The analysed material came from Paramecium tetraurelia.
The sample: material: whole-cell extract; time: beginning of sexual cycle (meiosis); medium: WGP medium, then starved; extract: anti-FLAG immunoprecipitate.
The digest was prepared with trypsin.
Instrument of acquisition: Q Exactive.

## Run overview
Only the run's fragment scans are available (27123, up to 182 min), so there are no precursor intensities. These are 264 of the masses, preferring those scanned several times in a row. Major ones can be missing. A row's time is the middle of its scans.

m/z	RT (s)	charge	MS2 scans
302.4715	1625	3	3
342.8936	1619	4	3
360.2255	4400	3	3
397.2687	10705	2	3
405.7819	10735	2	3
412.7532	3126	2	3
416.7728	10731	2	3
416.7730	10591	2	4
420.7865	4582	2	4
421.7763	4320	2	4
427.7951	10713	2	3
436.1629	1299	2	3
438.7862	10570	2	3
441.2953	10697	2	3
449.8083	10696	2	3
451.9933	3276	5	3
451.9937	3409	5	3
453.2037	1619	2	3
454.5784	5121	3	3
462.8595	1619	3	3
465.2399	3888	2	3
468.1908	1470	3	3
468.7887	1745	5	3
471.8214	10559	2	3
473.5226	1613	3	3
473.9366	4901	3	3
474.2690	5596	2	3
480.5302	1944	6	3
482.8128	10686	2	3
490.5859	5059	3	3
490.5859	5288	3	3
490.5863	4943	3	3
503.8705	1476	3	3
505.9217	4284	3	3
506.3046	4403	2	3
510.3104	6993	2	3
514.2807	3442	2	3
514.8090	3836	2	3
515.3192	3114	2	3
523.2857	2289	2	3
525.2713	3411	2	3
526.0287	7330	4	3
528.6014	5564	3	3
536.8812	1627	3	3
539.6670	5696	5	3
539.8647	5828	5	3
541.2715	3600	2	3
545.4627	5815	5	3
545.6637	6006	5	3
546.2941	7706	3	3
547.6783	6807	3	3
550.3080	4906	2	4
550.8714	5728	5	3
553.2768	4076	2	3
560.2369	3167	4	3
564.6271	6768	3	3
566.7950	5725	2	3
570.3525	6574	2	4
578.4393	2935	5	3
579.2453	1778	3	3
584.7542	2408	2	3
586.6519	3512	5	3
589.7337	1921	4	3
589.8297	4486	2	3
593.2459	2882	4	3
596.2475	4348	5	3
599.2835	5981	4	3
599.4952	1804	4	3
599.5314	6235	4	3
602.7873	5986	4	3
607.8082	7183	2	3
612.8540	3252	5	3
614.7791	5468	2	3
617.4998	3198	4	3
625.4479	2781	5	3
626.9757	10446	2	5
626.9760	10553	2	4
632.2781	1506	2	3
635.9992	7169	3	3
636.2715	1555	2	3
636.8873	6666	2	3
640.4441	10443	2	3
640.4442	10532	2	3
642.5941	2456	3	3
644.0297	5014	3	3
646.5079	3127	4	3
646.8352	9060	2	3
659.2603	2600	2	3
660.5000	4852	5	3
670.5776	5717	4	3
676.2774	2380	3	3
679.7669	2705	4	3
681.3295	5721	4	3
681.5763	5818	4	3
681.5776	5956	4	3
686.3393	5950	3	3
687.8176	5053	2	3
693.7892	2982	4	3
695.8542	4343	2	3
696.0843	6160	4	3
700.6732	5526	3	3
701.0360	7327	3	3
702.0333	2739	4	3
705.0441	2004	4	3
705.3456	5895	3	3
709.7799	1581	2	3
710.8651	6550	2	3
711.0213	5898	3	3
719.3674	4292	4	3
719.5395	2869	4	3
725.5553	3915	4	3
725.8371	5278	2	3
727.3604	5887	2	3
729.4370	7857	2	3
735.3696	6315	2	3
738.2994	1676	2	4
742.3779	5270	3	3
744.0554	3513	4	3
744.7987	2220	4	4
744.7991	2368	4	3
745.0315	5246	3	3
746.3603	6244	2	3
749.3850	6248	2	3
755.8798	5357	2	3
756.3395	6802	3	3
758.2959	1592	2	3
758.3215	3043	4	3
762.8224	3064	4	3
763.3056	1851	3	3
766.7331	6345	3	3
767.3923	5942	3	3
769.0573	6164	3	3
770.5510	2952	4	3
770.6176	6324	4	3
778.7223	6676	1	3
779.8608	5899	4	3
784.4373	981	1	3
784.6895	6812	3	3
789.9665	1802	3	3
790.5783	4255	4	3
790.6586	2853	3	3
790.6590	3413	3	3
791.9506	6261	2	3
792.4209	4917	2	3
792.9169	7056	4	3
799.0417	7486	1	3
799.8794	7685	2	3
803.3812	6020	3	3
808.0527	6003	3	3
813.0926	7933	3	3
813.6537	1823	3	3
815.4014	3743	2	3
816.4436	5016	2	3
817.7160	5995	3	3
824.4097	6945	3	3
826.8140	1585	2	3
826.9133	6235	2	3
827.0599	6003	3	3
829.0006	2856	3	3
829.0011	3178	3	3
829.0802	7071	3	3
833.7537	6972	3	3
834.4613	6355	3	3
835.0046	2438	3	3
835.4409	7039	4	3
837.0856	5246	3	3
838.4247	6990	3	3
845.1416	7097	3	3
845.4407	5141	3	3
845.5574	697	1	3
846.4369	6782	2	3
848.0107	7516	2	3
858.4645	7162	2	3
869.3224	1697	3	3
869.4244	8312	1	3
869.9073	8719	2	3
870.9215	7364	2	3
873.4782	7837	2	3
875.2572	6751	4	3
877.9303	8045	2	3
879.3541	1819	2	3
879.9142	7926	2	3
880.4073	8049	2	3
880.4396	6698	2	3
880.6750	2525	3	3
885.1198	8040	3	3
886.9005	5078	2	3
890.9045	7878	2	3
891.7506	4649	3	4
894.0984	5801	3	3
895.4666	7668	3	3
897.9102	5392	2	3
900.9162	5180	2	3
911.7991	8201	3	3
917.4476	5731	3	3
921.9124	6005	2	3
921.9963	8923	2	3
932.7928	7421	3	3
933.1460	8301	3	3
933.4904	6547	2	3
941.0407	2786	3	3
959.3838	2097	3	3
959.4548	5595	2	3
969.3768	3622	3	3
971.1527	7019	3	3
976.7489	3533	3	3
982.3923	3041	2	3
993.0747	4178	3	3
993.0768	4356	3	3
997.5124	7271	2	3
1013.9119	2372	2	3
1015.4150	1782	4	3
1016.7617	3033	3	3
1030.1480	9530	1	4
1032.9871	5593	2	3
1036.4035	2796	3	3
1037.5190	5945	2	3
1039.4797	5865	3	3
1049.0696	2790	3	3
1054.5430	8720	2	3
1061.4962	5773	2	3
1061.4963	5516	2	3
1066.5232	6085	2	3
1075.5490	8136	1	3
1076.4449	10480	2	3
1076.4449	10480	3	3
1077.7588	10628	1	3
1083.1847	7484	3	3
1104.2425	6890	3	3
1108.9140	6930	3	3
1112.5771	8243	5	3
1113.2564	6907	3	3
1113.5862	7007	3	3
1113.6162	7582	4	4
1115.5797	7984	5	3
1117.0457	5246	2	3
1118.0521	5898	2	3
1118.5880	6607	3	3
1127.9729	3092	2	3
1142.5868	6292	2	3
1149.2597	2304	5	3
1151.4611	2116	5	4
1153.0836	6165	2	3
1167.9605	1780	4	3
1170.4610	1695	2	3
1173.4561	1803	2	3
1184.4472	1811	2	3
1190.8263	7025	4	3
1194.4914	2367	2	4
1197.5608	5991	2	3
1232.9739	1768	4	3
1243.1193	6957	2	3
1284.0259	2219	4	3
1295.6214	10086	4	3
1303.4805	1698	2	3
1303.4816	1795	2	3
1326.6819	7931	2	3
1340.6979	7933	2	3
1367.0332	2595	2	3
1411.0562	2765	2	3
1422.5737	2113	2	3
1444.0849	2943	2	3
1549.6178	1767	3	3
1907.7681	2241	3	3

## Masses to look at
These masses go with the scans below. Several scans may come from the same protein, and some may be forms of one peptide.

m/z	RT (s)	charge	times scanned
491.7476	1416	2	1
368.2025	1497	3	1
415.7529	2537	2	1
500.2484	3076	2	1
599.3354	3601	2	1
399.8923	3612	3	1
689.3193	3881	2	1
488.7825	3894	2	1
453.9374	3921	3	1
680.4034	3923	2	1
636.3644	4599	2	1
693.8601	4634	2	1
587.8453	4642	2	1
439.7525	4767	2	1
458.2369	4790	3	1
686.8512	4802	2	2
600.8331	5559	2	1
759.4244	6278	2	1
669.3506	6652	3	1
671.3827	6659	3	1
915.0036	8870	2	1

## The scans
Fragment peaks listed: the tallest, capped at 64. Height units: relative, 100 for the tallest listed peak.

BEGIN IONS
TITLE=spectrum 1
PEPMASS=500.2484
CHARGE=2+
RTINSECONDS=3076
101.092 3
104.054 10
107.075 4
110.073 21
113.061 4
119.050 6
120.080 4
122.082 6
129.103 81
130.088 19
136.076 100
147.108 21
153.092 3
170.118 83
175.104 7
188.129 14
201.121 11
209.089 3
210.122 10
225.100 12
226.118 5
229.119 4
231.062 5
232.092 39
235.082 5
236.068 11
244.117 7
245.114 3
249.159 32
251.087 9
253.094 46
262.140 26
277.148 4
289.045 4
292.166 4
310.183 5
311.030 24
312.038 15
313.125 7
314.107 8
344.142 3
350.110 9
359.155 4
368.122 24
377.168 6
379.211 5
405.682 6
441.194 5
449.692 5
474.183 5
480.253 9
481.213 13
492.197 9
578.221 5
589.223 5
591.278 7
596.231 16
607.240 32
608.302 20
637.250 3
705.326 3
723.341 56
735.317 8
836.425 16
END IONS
Interpretation: YLDQTGFR
Assignment confidence: 0.95
Fragment annotation:
136.076 → immonium Y
723.341 → y6
249.159 → a2
836.425 → y7
480.253 → y4
591.278 → y5-NH3
379.211 → y3
120.080 → immonium F
705.326 → y6-H2O

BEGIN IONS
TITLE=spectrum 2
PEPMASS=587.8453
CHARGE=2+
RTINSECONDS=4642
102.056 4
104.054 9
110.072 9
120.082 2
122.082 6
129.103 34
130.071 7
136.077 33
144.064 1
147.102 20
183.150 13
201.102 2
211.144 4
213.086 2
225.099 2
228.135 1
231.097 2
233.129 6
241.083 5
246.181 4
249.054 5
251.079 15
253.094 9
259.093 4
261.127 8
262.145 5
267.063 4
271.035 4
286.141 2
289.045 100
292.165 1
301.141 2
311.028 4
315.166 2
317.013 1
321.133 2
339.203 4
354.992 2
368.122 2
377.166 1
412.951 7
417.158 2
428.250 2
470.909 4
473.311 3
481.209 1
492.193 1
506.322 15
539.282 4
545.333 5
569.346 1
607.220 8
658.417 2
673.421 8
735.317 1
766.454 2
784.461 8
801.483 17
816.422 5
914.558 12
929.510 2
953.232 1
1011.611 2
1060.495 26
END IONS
Interpretation: YPIQSINIVK
Assignment confidence: 0.99
Fragment annotation:
129.103 → y1-H2O
136.077 → immonium Y
801.483 → y7
506.322 → y9++
914.558 → y8
784.461 → y7-NH3
261.127 → b2
673.421 → y6
233.129 → a2
816.422 → b7
339.203 → internal-PIQ
246.181 → y2
473.311 → y4
428.250 → internal-SINI
315.166 → internal-SIN
1011.611 → y9
929.510 → b8

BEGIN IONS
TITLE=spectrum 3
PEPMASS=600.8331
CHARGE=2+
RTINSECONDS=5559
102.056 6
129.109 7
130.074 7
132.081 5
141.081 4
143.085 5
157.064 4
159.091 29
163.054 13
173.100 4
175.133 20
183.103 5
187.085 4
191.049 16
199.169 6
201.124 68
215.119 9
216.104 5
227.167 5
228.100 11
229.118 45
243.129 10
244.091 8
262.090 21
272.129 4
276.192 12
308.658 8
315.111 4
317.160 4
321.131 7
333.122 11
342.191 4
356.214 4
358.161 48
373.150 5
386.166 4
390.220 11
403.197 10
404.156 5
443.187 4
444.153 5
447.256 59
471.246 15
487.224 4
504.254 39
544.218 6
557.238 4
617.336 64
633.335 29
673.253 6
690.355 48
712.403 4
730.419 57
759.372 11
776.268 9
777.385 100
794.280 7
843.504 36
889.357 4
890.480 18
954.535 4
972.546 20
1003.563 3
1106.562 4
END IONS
Interpretation: DLELLLTNNR
Assignment confidence: 0.99
Fragment annotation:
201.124 → a2
617.336 → y5
730.419 → y6
358.161 → b3
229.118 → b2
504.254 → y4
843.504 → y7
972.546 → y8
471.246 → b4
102.056 → immonium E
487.224 → y4-NH3
712.403 → y6-H2O
954.535 → y8-H2O

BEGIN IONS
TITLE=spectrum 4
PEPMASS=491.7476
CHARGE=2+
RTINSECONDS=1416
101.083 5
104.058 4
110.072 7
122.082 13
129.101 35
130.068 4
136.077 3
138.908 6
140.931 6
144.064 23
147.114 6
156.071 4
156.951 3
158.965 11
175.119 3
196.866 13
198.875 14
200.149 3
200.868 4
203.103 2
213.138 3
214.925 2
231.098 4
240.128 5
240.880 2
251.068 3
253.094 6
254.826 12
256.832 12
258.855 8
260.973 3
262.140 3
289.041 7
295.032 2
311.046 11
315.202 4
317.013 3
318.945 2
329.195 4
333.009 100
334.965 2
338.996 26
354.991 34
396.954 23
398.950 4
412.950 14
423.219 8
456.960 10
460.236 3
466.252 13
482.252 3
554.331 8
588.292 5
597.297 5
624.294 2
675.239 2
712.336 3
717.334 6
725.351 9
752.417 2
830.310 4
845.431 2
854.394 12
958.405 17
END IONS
Interpretation: KEQMPGRH
Assignment confidence: 0.85
Fragment annotation:
466.252 → y4
854.394 → y7
725.351 → y6
110.072 → immonium H
597.297 → y5

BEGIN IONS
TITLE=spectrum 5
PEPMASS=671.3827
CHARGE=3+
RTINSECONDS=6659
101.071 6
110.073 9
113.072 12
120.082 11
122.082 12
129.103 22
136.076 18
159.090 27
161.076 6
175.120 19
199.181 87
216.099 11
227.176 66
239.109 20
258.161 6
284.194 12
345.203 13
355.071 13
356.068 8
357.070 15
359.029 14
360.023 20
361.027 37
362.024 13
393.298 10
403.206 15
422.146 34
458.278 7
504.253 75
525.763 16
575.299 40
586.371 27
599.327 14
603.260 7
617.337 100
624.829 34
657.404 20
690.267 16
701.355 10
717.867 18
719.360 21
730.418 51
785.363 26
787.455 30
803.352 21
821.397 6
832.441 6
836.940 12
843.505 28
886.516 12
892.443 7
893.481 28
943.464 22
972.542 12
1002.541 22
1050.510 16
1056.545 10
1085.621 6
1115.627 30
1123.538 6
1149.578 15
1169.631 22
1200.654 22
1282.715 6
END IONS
Compared with scan 3, the neutral mass is about 811.47 Da heavier. Recurring here: that scan's y4, y5, y6, y7 and y8. Moved by the same mass: scan 3's b3 to 1169.631 (b10 here), b4 to 1282.715 (b11 here).
Interpretation: LLITNEKDLELLLTNNR
Assignment confidence: 0.99
Fragment annotation:
617.337 → y5
199.181 → a2
504.253 → y4
227.176 → b2
730.418 → y6
843.505 → y7
893.481 → y15++
1200.654 → y10
1169.631 → b10
175.120 → y1
403.206 → y3
599.327 → y5-H2O
836.940 → y14++
972.542 → y8
216.099 → internal-TN
1282.715 → b11
1085.621 → y9

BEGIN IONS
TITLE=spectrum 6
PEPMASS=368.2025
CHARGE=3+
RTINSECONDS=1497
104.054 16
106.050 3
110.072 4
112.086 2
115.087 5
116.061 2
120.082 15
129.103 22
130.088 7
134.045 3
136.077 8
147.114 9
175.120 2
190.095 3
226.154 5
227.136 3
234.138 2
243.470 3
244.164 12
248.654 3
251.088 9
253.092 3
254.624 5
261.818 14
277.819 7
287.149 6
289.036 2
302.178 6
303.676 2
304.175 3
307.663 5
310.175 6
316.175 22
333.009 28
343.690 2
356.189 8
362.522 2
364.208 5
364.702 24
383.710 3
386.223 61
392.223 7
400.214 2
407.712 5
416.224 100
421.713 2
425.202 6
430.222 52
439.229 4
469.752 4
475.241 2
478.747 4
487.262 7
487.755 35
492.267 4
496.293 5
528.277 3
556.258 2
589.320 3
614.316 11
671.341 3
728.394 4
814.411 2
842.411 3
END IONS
Interpretation: FRGNRPMPK
Assignment confidence: 0.99
Fragment annotation:
430.222 → b7++
364.702 → b6++
316.175 → b5++
129.103 → y1-H2O
104.054 → immonium M
120.082 → immonium F
244.164 → y2
614.316 → b5-NH3
147.114 → y1
356.189 → b6-NH3++
130.088 → y1-NH3
287.149 → b2-NH3
307.663 → b5-NH3++
226.154 → y2-H2O
728.394 → b6
469.752 → y8-NH3++
478.747 → b8++
304.175 → b2
227.136 → y2-NH3
842.411 → b7-NH3
112.086 → immonium R-NH3
475.241 → b4
362.522 → parent-NH3+++
400.214 → y7++
421.713 → b7-NH3++

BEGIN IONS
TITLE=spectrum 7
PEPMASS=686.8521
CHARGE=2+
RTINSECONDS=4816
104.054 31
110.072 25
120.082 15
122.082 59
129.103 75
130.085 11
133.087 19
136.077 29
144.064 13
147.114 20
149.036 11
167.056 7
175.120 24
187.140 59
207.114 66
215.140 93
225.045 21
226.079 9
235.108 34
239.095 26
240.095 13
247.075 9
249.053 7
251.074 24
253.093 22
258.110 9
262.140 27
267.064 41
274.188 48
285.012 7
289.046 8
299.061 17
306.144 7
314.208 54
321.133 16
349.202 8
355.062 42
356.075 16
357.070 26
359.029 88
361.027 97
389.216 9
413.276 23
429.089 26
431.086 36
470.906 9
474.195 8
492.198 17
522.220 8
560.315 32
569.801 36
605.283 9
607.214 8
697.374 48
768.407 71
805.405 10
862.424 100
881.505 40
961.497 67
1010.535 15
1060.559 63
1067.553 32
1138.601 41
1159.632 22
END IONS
Interpretation: SFAGELAHNLSAR
Assignment confidence: 0.99
Fragment annotation:
768.407 → y7
207.114 → a2
697.374 → y6
1138.601 → y11
881.505 → y8
569.801 → y11++
235.108 → b2
1067.553 → y10
560.315 → y5
110.072 → immonium H
175.120 → y1
120.082 → immonium F
1010.535 → y9
605.283 → b6
258.110 → internal-AGE
474.195 → b5-H2O
306.144 → b3

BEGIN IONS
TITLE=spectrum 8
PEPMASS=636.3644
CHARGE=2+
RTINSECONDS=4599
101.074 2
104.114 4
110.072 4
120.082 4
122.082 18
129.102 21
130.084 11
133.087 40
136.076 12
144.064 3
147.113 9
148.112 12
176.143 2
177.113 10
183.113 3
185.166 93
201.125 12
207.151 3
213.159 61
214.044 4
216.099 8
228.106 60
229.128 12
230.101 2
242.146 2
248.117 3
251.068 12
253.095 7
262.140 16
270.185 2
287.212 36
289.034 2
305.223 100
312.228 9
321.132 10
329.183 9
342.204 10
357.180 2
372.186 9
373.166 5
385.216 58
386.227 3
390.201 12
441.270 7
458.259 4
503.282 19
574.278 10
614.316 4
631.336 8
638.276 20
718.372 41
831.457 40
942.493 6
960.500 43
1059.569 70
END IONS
Interpretation: VIVELSQLQDK
Assignment confidence: 0.99
Fragment annotation:
185.166 → a2
1059.569 → y9
213.159 → b2
960.500 → y8
718.372 → y6
831.457 → y7
129.102 → y1-H2O
503.282 → y4
262.140 → y2
390.201 → y3
201.125 → internal-LS
130.084 → y1-NH3
342.204 → internal-IVE
329.183 → internal-LSQ
147.113 → y1
372.186 → y3-H2O
312.228 → b3
216.099 → internal-SQ
631.336 → y5
441.270 → b4
942.493 → y8-H2O
614.316 → y5-NH3
183.113 → internal-LS-H2O
357.180 → internal-LQD

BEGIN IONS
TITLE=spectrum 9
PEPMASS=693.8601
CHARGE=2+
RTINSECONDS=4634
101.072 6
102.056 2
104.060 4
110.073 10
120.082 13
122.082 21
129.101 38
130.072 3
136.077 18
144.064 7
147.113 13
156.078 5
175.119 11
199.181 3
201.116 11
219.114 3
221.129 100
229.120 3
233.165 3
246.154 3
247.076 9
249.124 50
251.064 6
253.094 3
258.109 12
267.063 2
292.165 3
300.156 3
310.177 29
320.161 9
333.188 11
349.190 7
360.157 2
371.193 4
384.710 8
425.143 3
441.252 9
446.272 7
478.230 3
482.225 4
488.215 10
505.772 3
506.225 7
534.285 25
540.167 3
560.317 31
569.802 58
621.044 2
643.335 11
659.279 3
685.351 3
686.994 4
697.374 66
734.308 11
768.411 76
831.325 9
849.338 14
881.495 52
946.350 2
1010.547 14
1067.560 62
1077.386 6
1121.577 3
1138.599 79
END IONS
Interpretation: TFAGELAHNLSAR
Assignment confidence: 0.99
Fragment annotation:
221.129 → a2
1138.599 → y11
768.411 → y7
697.374 → y6
1067.560 → y10
569.802 → y11++
881.495 → y8
249.124 → b2
560.317 → y5
534.285 → y10++
1010.547 → y9
120.082 → immonium F
258.109 → internal-AGE
643.335 → y12++
175.119 → y1
333.188 → y3
110.073 → immonium H
488.215 → b5-H2O
320.161 → b3
441.252 → y8++
384.710 → y7++
506.225 → b5
349.190 → y6++
446.272 → y4
371.193 → internal-AGEL
292.165 → a3
1121.577 → y11-NH3
685.351 → parent-NH3++
300.156 → internal-GEL
246.154 → y2
478.230 → a5
219.114 → internal-FA
505.772 → y9++
102.056 → immonium E

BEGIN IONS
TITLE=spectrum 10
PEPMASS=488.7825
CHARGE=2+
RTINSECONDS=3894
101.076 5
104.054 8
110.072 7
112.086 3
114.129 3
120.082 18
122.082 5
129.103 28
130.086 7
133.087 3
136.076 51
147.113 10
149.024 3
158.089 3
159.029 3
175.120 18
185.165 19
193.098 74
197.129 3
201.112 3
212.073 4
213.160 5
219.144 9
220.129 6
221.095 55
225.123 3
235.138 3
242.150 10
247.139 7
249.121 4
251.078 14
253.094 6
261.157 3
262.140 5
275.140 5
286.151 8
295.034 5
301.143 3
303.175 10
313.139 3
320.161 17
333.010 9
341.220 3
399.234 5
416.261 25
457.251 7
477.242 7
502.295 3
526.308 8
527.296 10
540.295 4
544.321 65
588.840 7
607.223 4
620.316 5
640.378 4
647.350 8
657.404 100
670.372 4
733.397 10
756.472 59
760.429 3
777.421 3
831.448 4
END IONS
Interpretation: GYVIQLQR
Assignment confidence: 0.99
Fragment annotation:
657.404 → y5
193.098 → a2
544.321 → y4
756.472 → y6
221.095 → b2
136.076 → immonium Y
416.261 → y3
185.165 → internal-VI-CO
175.120 → y1
320.161 → b3
303.175 → y2
527.296 → y4-NH3
242.150 → internal-IQ
286.151 → y2-NH3
526.308 → y4-H2O
399.234 → y3-NH3
213.160 → internal-VI
640.378 → y5-NH3
341.220 → internal-VIQ
112.086 → immonium R-NH3

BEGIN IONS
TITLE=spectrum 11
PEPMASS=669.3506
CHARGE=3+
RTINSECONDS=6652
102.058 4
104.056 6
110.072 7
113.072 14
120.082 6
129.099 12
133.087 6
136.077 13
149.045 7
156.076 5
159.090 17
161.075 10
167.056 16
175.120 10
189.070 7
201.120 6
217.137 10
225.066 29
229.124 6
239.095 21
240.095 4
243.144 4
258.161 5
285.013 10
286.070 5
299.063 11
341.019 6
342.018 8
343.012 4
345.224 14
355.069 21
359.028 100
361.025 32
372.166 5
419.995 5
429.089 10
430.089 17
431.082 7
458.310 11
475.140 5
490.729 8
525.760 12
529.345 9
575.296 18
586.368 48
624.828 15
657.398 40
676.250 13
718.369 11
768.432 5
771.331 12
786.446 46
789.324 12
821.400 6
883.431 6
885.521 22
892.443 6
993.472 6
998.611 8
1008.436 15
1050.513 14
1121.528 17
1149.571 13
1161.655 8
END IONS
Interpretation: GMDDLANKYLVEAGAIGLR
Assignment confidence: 0.99
Fragment annotation:
586.368 → y6
786.446 → y8
657.398 → y7
885.521 → y9
1121.528 → b10
1008.436 → b9
345.224 → y3
136.077 → immonium Y
458.310 → y4
161.075 → a2
175.120 → y1
529.345 → y5
998.611 → y10
1161.655 → y11
189.070 → b2
768.432 → y8-H2O

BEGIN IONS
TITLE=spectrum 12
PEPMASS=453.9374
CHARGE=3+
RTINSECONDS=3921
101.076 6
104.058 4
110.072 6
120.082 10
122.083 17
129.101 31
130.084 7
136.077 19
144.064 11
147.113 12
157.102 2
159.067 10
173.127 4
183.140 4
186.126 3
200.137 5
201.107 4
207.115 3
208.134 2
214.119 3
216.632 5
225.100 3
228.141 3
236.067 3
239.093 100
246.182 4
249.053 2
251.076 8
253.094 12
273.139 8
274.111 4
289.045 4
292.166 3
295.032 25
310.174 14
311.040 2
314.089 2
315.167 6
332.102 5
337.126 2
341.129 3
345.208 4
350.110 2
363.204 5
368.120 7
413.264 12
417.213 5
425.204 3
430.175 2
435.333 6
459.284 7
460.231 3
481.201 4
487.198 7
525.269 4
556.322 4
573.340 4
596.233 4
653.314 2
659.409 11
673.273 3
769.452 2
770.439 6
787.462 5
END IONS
Interpretation: AKYPIQSINVVK
Assignment confidence: 0.99
Fragment annotation:
129.101 → y1-H2O
136.077 → immonium Y
147.113 → y1
659.409 → y6
459.284 → y4
130.084 → y1-NH3
770.439 → y7-NH3
200.137 → b2
363.204 → b3
787.462 → y7
573.340 → b5
246.182 → y2
556.322 → b5-NH3
173.127 → y3++
769.452 → y7-H2O

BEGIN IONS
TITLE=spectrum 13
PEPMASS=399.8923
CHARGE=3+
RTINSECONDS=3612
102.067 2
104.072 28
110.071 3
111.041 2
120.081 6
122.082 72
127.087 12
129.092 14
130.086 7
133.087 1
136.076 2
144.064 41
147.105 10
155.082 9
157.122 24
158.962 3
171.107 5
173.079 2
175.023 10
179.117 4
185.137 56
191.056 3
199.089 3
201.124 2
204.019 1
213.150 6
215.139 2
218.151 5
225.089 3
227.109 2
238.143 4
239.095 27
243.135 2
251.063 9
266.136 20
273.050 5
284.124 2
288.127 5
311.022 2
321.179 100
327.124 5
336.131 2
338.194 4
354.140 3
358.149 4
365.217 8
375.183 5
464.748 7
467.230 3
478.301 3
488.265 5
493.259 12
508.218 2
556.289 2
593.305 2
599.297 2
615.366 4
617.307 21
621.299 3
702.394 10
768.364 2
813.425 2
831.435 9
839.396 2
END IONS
Interpretation: VIGPESHIFAK
Assignment confidence: 0.90
Fragment annotation:
493.259 → y9++
702.394 → y6
831.435 → y7
365.217 → y3
464.748 → y8++
130.086 → y1-NH3
120.081 → immonium F
218.151 → y2
615.366 → y5
110.071 → immonium H
478.301 → y4
813.425 → y7-H2O
201.124 → y2-NH3

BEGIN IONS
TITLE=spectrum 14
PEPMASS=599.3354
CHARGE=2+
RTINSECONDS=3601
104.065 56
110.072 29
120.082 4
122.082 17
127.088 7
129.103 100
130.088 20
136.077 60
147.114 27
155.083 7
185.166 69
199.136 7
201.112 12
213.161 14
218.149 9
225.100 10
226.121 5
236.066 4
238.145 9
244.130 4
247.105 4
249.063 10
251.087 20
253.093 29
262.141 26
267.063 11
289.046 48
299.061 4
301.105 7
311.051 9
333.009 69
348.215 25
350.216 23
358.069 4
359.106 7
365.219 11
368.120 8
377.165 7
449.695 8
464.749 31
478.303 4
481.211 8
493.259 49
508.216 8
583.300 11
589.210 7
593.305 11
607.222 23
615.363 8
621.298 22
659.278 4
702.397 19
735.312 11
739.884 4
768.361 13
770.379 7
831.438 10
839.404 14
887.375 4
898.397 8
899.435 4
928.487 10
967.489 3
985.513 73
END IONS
Same neutral mass as scan 13, in a different charge state and at about the same time. Shared peaks include scan 13's y2, y3, y4, y5, y6, y7, y8++ and y9++.
Interpretation: VIGPESHIFAK
Assignment confidence: 0.99
Fragment annotation:
129.103 → y1-H2O
985.513 → y9
185.166 → a2
493.259 → y9++
464.749 → y8++
110.072 → immonium H
147.114 → y1
130.088 → y1-NH3
702.397 → y6
213.161 → b2
365.219 → y3
928.487 → y8
831.438 → y7
218.149 → y2
615.363 → y5
478.303 → y4
120.082 → immonium F

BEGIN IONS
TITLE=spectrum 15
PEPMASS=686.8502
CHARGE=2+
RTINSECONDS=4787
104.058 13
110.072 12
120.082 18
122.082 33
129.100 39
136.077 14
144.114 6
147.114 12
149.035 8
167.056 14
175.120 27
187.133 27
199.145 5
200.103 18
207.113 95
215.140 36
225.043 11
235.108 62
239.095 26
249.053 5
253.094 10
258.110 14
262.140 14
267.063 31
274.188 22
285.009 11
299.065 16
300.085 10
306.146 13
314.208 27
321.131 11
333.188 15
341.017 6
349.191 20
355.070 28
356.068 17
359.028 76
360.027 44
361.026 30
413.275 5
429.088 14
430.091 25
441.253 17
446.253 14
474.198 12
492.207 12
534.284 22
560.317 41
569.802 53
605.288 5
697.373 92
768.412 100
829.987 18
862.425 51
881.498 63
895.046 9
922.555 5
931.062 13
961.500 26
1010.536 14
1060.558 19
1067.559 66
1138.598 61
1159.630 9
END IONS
Same precursor as scan 7 and at about the same time. Recurring here: scan 7's y5, y6, y7, y8, y9, y10, y11 and y11++.
Interpretation: SFAGELAHNLSAR
Assignment confidence: 0.99
Fragment annotation:
768.412 → y7
207.113 → a2
697.373 → y6
1067.559 → y10
881.498 → y8
235.108 → b2
1138.598 → y11
569.802 → y11++
560.317 → y5
175.120 → y1
534.284 → y10++
349.191 → y6++
120.082 → immonium F
441.253 → y8++
333.188 → y3
1010.536 → y9
258.110 → internal-AGE
306.146 → b3
110.072 → immonium H
474.198 → b5-H2O
492.207 → b5
605.288 → b6

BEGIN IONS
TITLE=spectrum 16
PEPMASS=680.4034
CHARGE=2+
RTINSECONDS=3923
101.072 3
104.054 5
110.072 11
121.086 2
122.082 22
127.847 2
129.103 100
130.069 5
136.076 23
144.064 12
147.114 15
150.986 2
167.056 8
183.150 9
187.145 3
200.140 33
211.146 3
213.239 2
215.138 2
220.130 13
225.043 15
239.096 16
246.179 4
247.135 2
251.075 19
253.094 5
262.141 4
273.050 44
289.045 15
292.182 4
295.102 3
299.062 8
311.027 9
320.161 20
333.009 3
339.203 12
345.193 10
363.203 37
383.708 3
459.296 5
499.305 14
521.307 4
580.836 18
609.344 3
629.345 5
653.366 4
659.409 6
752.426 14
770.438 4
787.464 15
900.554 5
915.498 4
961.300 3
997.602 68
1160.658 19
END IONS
Same neutral mass as scan 12, at another charge and at about the same time. The peaks in common include that scan's b2, b3, y1, y2, y4, y6 and y7.
Interpretation: AKYPIQSINVVK
Assignment confidence: 0.99
Fragment annotation:
129.103 → y1-H2O
997.602 → y9
363.203 → b3
200.140 → b2
136.076 → immonium Y
1160.658 → y10
580.836 → y10++
147.114 → y1
787.464 → y7
499.305 → y9++
339.203 → internal-PIQ
345.193 → b3-H2O
659.409 → y6
459.296 → y4
900.554 → y8
770.438 → y7-NH3
246.179 → y2
653.366 → internal-PIQSIN
101.072 → immonium Q

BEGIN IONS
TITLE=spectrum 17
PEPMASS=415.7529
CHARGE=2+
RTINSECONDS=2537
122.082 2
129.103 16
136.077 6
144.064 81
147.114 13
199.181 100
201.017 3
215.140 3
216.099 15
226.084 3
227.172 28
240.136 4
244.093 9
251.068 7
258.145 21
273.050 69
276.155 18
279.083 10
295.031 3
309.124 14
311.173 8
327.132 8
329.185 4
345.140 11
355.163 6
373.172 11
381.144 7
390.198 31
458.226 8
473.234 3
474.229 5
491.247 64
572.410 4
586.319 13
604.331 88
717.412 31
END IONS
Interpretation: LLITNEK
Assignment confidence: 0.99
Fragment annotation:
199.181 → a2
604.331 → y5
491.247 → y4
390.198 → y3
717.412 → y6
258.145 → y2-H2O
276.155 → y2
129.103 → y1-H2O
216.099 → internal-TN
147.114 → y1
586.319 → y5-H2O
373.172 → y3-NH3
345.140 → internal-TNE
244.093 → internal-NE
311.173 → internal-ITN-H2O
327.132 → internal-TNE-H2O
458.226 → internal-ITNE
329.185 → internal-ITN
226.084 → internal-NE-H2O
473.234 → y4-H2O
215.140 → internal-IT

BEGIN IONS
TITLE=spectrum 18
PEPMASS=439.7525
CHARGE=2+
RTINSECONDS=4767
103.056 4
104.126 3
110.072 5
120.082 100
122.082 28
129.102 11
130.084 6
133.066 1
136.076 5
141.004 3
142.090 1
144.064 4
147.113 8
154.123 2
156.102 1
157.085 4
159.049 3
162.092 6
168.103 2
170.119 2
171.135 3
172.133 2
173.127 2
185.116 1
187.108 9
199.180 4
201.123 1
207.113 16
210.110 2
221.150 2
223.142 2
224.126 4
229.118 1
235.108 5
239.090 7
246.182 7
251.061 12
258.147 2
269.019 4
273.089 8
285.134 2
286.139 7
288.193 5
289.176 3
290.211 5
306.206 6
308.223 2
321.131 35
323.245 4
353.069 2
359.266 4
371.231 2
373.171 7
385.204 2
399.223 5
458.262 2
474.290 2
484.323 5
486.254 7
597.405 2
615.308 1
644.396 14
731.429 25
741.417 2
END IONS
Interpretation: FSGLDLVK
Assignment confidence: 0.99
Fragment annotation:
120.082 → immonium F
731.429 → y7
207.113 → a2
644.396 → y6
129.102 → y1-H2O
147.113 → y1
286.139 → internal-GLD
373.171 → internal-SGLD
246.182 → y2
130.084 → y1-NH3
399.223 → internal-GLDL
235.108 → b2
359.266 → y3
474.290 → y4
258.147 → internal-SGL
201.123 → internal-LD-CO
229.118 → internal-LD

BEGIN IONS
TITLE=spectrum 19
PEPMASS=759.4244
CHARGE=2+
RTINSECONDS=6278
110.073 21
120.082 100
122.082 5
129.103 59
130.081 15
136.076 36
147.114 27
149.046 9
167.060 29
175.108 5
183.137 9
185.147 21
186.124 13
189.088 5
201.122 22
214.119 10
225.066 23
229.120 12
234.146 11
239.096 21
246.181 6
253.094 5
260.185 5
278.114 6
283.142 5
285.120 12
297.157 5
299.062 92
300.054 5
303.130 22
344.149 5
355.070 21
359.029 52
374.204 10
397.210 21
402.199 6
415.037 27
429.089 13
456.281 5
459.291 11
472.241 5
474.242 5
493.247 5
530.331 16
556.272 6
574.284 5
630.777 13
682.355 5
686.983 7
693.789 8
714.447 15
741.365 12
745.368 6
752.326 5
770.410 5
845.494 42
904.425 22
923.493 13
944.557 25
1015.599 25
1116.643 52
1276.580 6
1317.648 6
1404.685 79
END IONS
Interpretation: TSNVTAVMAIANVVK
Assignment confidence: 0.99
Fragment annotation:
129.103 → y1-H2O
1116.643 → y11
845.494 → y8
147.114 → y1
944.557 → y9
1015.599 → y10
303.130 → b3
530.331 → y5
714.447 → y7
285.120 → b3-H2O
459.291 → y4
374.204 → a4
556.272 → b6-H2O
402.199 → b4
246.181 → y2
189.088 → b2
574.284 → b6

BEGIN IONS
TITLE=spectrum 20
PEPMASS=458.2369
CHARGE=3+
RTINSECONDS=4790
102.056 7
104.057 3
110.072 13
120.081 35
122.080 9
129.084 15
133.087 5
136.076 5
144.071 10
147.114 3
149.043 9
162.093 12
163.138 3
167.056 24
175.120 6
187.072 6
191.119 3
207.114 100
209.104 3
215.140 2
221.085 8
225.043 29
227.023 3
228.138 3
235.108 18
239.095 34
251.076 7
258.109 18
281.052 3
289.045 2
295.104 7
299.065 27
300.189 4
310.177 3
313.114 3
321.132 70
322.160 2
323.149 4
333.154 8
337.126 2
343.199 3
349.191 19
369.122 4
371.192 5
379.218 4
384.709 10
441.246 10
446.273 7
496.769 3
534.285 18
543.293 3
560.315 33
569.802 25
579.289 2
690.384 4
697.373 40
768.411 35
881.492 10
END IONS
Same neutral mass as scan 7, at another charge and at about the same time. Shared peaks include that scan's b2, y1, y5, y6, y7, y8 and y11++.
Interpretation: SFAGELAHNLSAR
Assignment confidence: 0.99
Fragment annotation:
207.114 → a2
697.373 → y6
768.411 → y7
120.081 → immonium F
560.315 → y5
569.802 → y11++
349.191 → y6++
534.285 → y10++
258.109 → internal-AGE
235.108 → b2
110.072 → immonium H
384.709 → y7++
881.492 → y8
446.273 → y4
102.056 → immonium E
187.072 → internal-GE
175.120 → y1
371.192 → internal-AGEL
323.149 → internal-AHN
496.769 → y9-H2O++
209.104 → internal-AH
543.293 → y5-NH3

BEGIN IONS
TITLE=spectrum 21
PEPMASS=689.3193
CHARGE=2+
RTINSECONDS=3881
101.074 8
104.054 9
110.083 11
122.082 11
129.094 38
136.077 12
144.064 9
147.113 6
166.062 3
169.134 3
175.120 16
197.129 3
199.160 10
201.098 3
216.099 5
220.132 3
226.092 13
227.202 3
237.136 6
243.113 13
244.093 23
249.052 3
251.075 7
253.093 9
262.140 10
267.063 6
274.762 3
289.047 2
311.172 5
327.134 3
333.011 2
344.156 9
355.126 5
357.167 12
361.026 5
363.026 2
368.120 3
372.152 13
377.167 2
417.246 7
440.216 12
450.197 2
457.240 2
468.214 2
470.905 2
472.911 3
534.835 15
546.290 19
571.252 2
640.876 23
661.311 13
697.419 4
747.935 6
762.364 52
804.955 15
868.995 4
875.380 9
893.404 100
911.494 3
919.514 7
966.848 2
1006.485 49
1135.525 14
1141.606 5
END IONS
Interpretation: GANELMTDEIER
Assignment confidence: 0.99
Fragment annotation:
893.404 → y7
762.364 → y6
1006.485 → y8
244.093 → internal-NE
546.290 → y4
175.120 → y1
1135.525 → y9
661.311 → y5
372.152 → b4
243.113 → b3
104.054 → immonium M
344.156 → a4
417.246 → y3
216.099 → internal-NE-CO
355.126 → b4-NH3
468.214 → b5-NH3

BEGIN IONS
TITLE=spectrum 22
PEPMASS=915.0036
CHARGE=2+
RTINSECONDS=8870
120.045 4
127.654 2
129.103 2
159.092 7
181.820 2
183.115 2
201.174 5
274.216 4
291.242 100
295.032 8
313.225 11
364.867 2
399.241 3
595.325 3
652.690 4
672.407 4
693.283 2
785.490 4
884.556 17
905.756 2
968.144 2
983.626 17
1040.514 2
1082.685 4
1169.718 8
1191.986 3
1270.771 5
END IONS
Interpretation: EVGDGTTSVVVLAAELLR
Assignment confidence: 0.90
Fragment annotation:
983.626 → y9
884.556 → y8
1169.718 → y11
1270.771 → y12
785.490 → y7
672.407 → y6
1082.685 → y10

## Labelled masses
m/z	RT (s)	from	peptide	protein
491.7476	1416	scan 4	KEQMPGRH	T-complex protein 1 subunit alpha (A0BDV1)
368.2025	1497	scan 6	FRGNRPMPK	60S ribosomal protein L32 (A0CHJ8)
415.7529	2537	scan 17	LLITNEK	60S ribosomal protein L32 (A0CHJ8)
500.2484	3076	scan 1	YLDQTGFR	60S ribosomal protein L32 (A0CHJ8)
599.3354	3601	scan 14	VIGPESHIFAK	T-complex protein 1 subunit alpha (A0BDV1)
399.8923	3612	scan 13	VIGPESHIFAK	T-complex protein 1 subunit alpha (A0BDV1)
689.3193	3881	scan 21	GANELMTDEIER	T-complex protein 1 subunit alpha (A0BDV1)
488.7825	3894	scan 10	GYVIQLQR	T-complex protein 1 subunit alpha (A0BDV1)
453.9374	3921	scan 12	AKYPIQSINVVK	T-complex protein 1 subunit alpha (A0BDV1)
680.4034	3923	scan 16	AKYPIQSINVVK	T-complex protein 1 subunit alpha (A0BDV1)
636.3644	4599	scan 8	VIVELSQLQDK	T-complex protein 1 subunit alpha (A0BDV1)
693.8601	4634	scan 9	TFAGELAHNLSAR	60S ribosomal protein L32 (A0CHJ8)
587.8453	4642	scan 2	YPIQSINIVK	a variant or close relative of T-complex protein 1 subunit alpha (A0BDV1)
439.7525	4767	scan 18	FSGLDLVK	T-complex protein 1 subunit alpha (A0BDV1)
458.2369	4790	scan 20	SFAGELAHNLSAR	a variant or close relative of 60S ribosomal protein L32 (A0CHJ8)
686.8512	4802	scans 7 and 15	SFAGELAHNLSAR	a variant or close relative of 60S ribosomal protein L32 (A0CHJ8)
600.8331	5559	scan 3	DLELLLTNNR	60S ribosomal protein L32 (A0CHJ8)
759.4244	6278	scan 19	TSNVTAVMAIANVVK	T-complex protein 1 subunit alpha (A0BDV1)
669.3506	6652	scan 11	GMDDLANKYLVEAGAIGLR	T-complex protein 1 subunit alpha (A0BDV1)
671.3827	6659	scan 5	LLITNEKDLELLLTNNR	60S ribosomal protein L32 (A0CHJ8)
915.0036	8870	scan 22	EVGDGTTSVVVLAAELLR	T-complex protein 1 subunit alpha (A0BDV1)

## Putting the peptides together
- Scans 1, 3, 5, 6, 7, 9, 15, 17 and 20: 7 peptides of 60S ribosomal protein L32 (GSPATT00038367001, A0CHJ8) or of its close relatives.
- Scans 2, 4, 8, 10, 11, 12, 13, 14, 16, 18, 19, 21 and 22: 11 peptides of T-complex protein 1 subunit alpha (GSPATT00027748001, A0BDV1) or of its close relatives.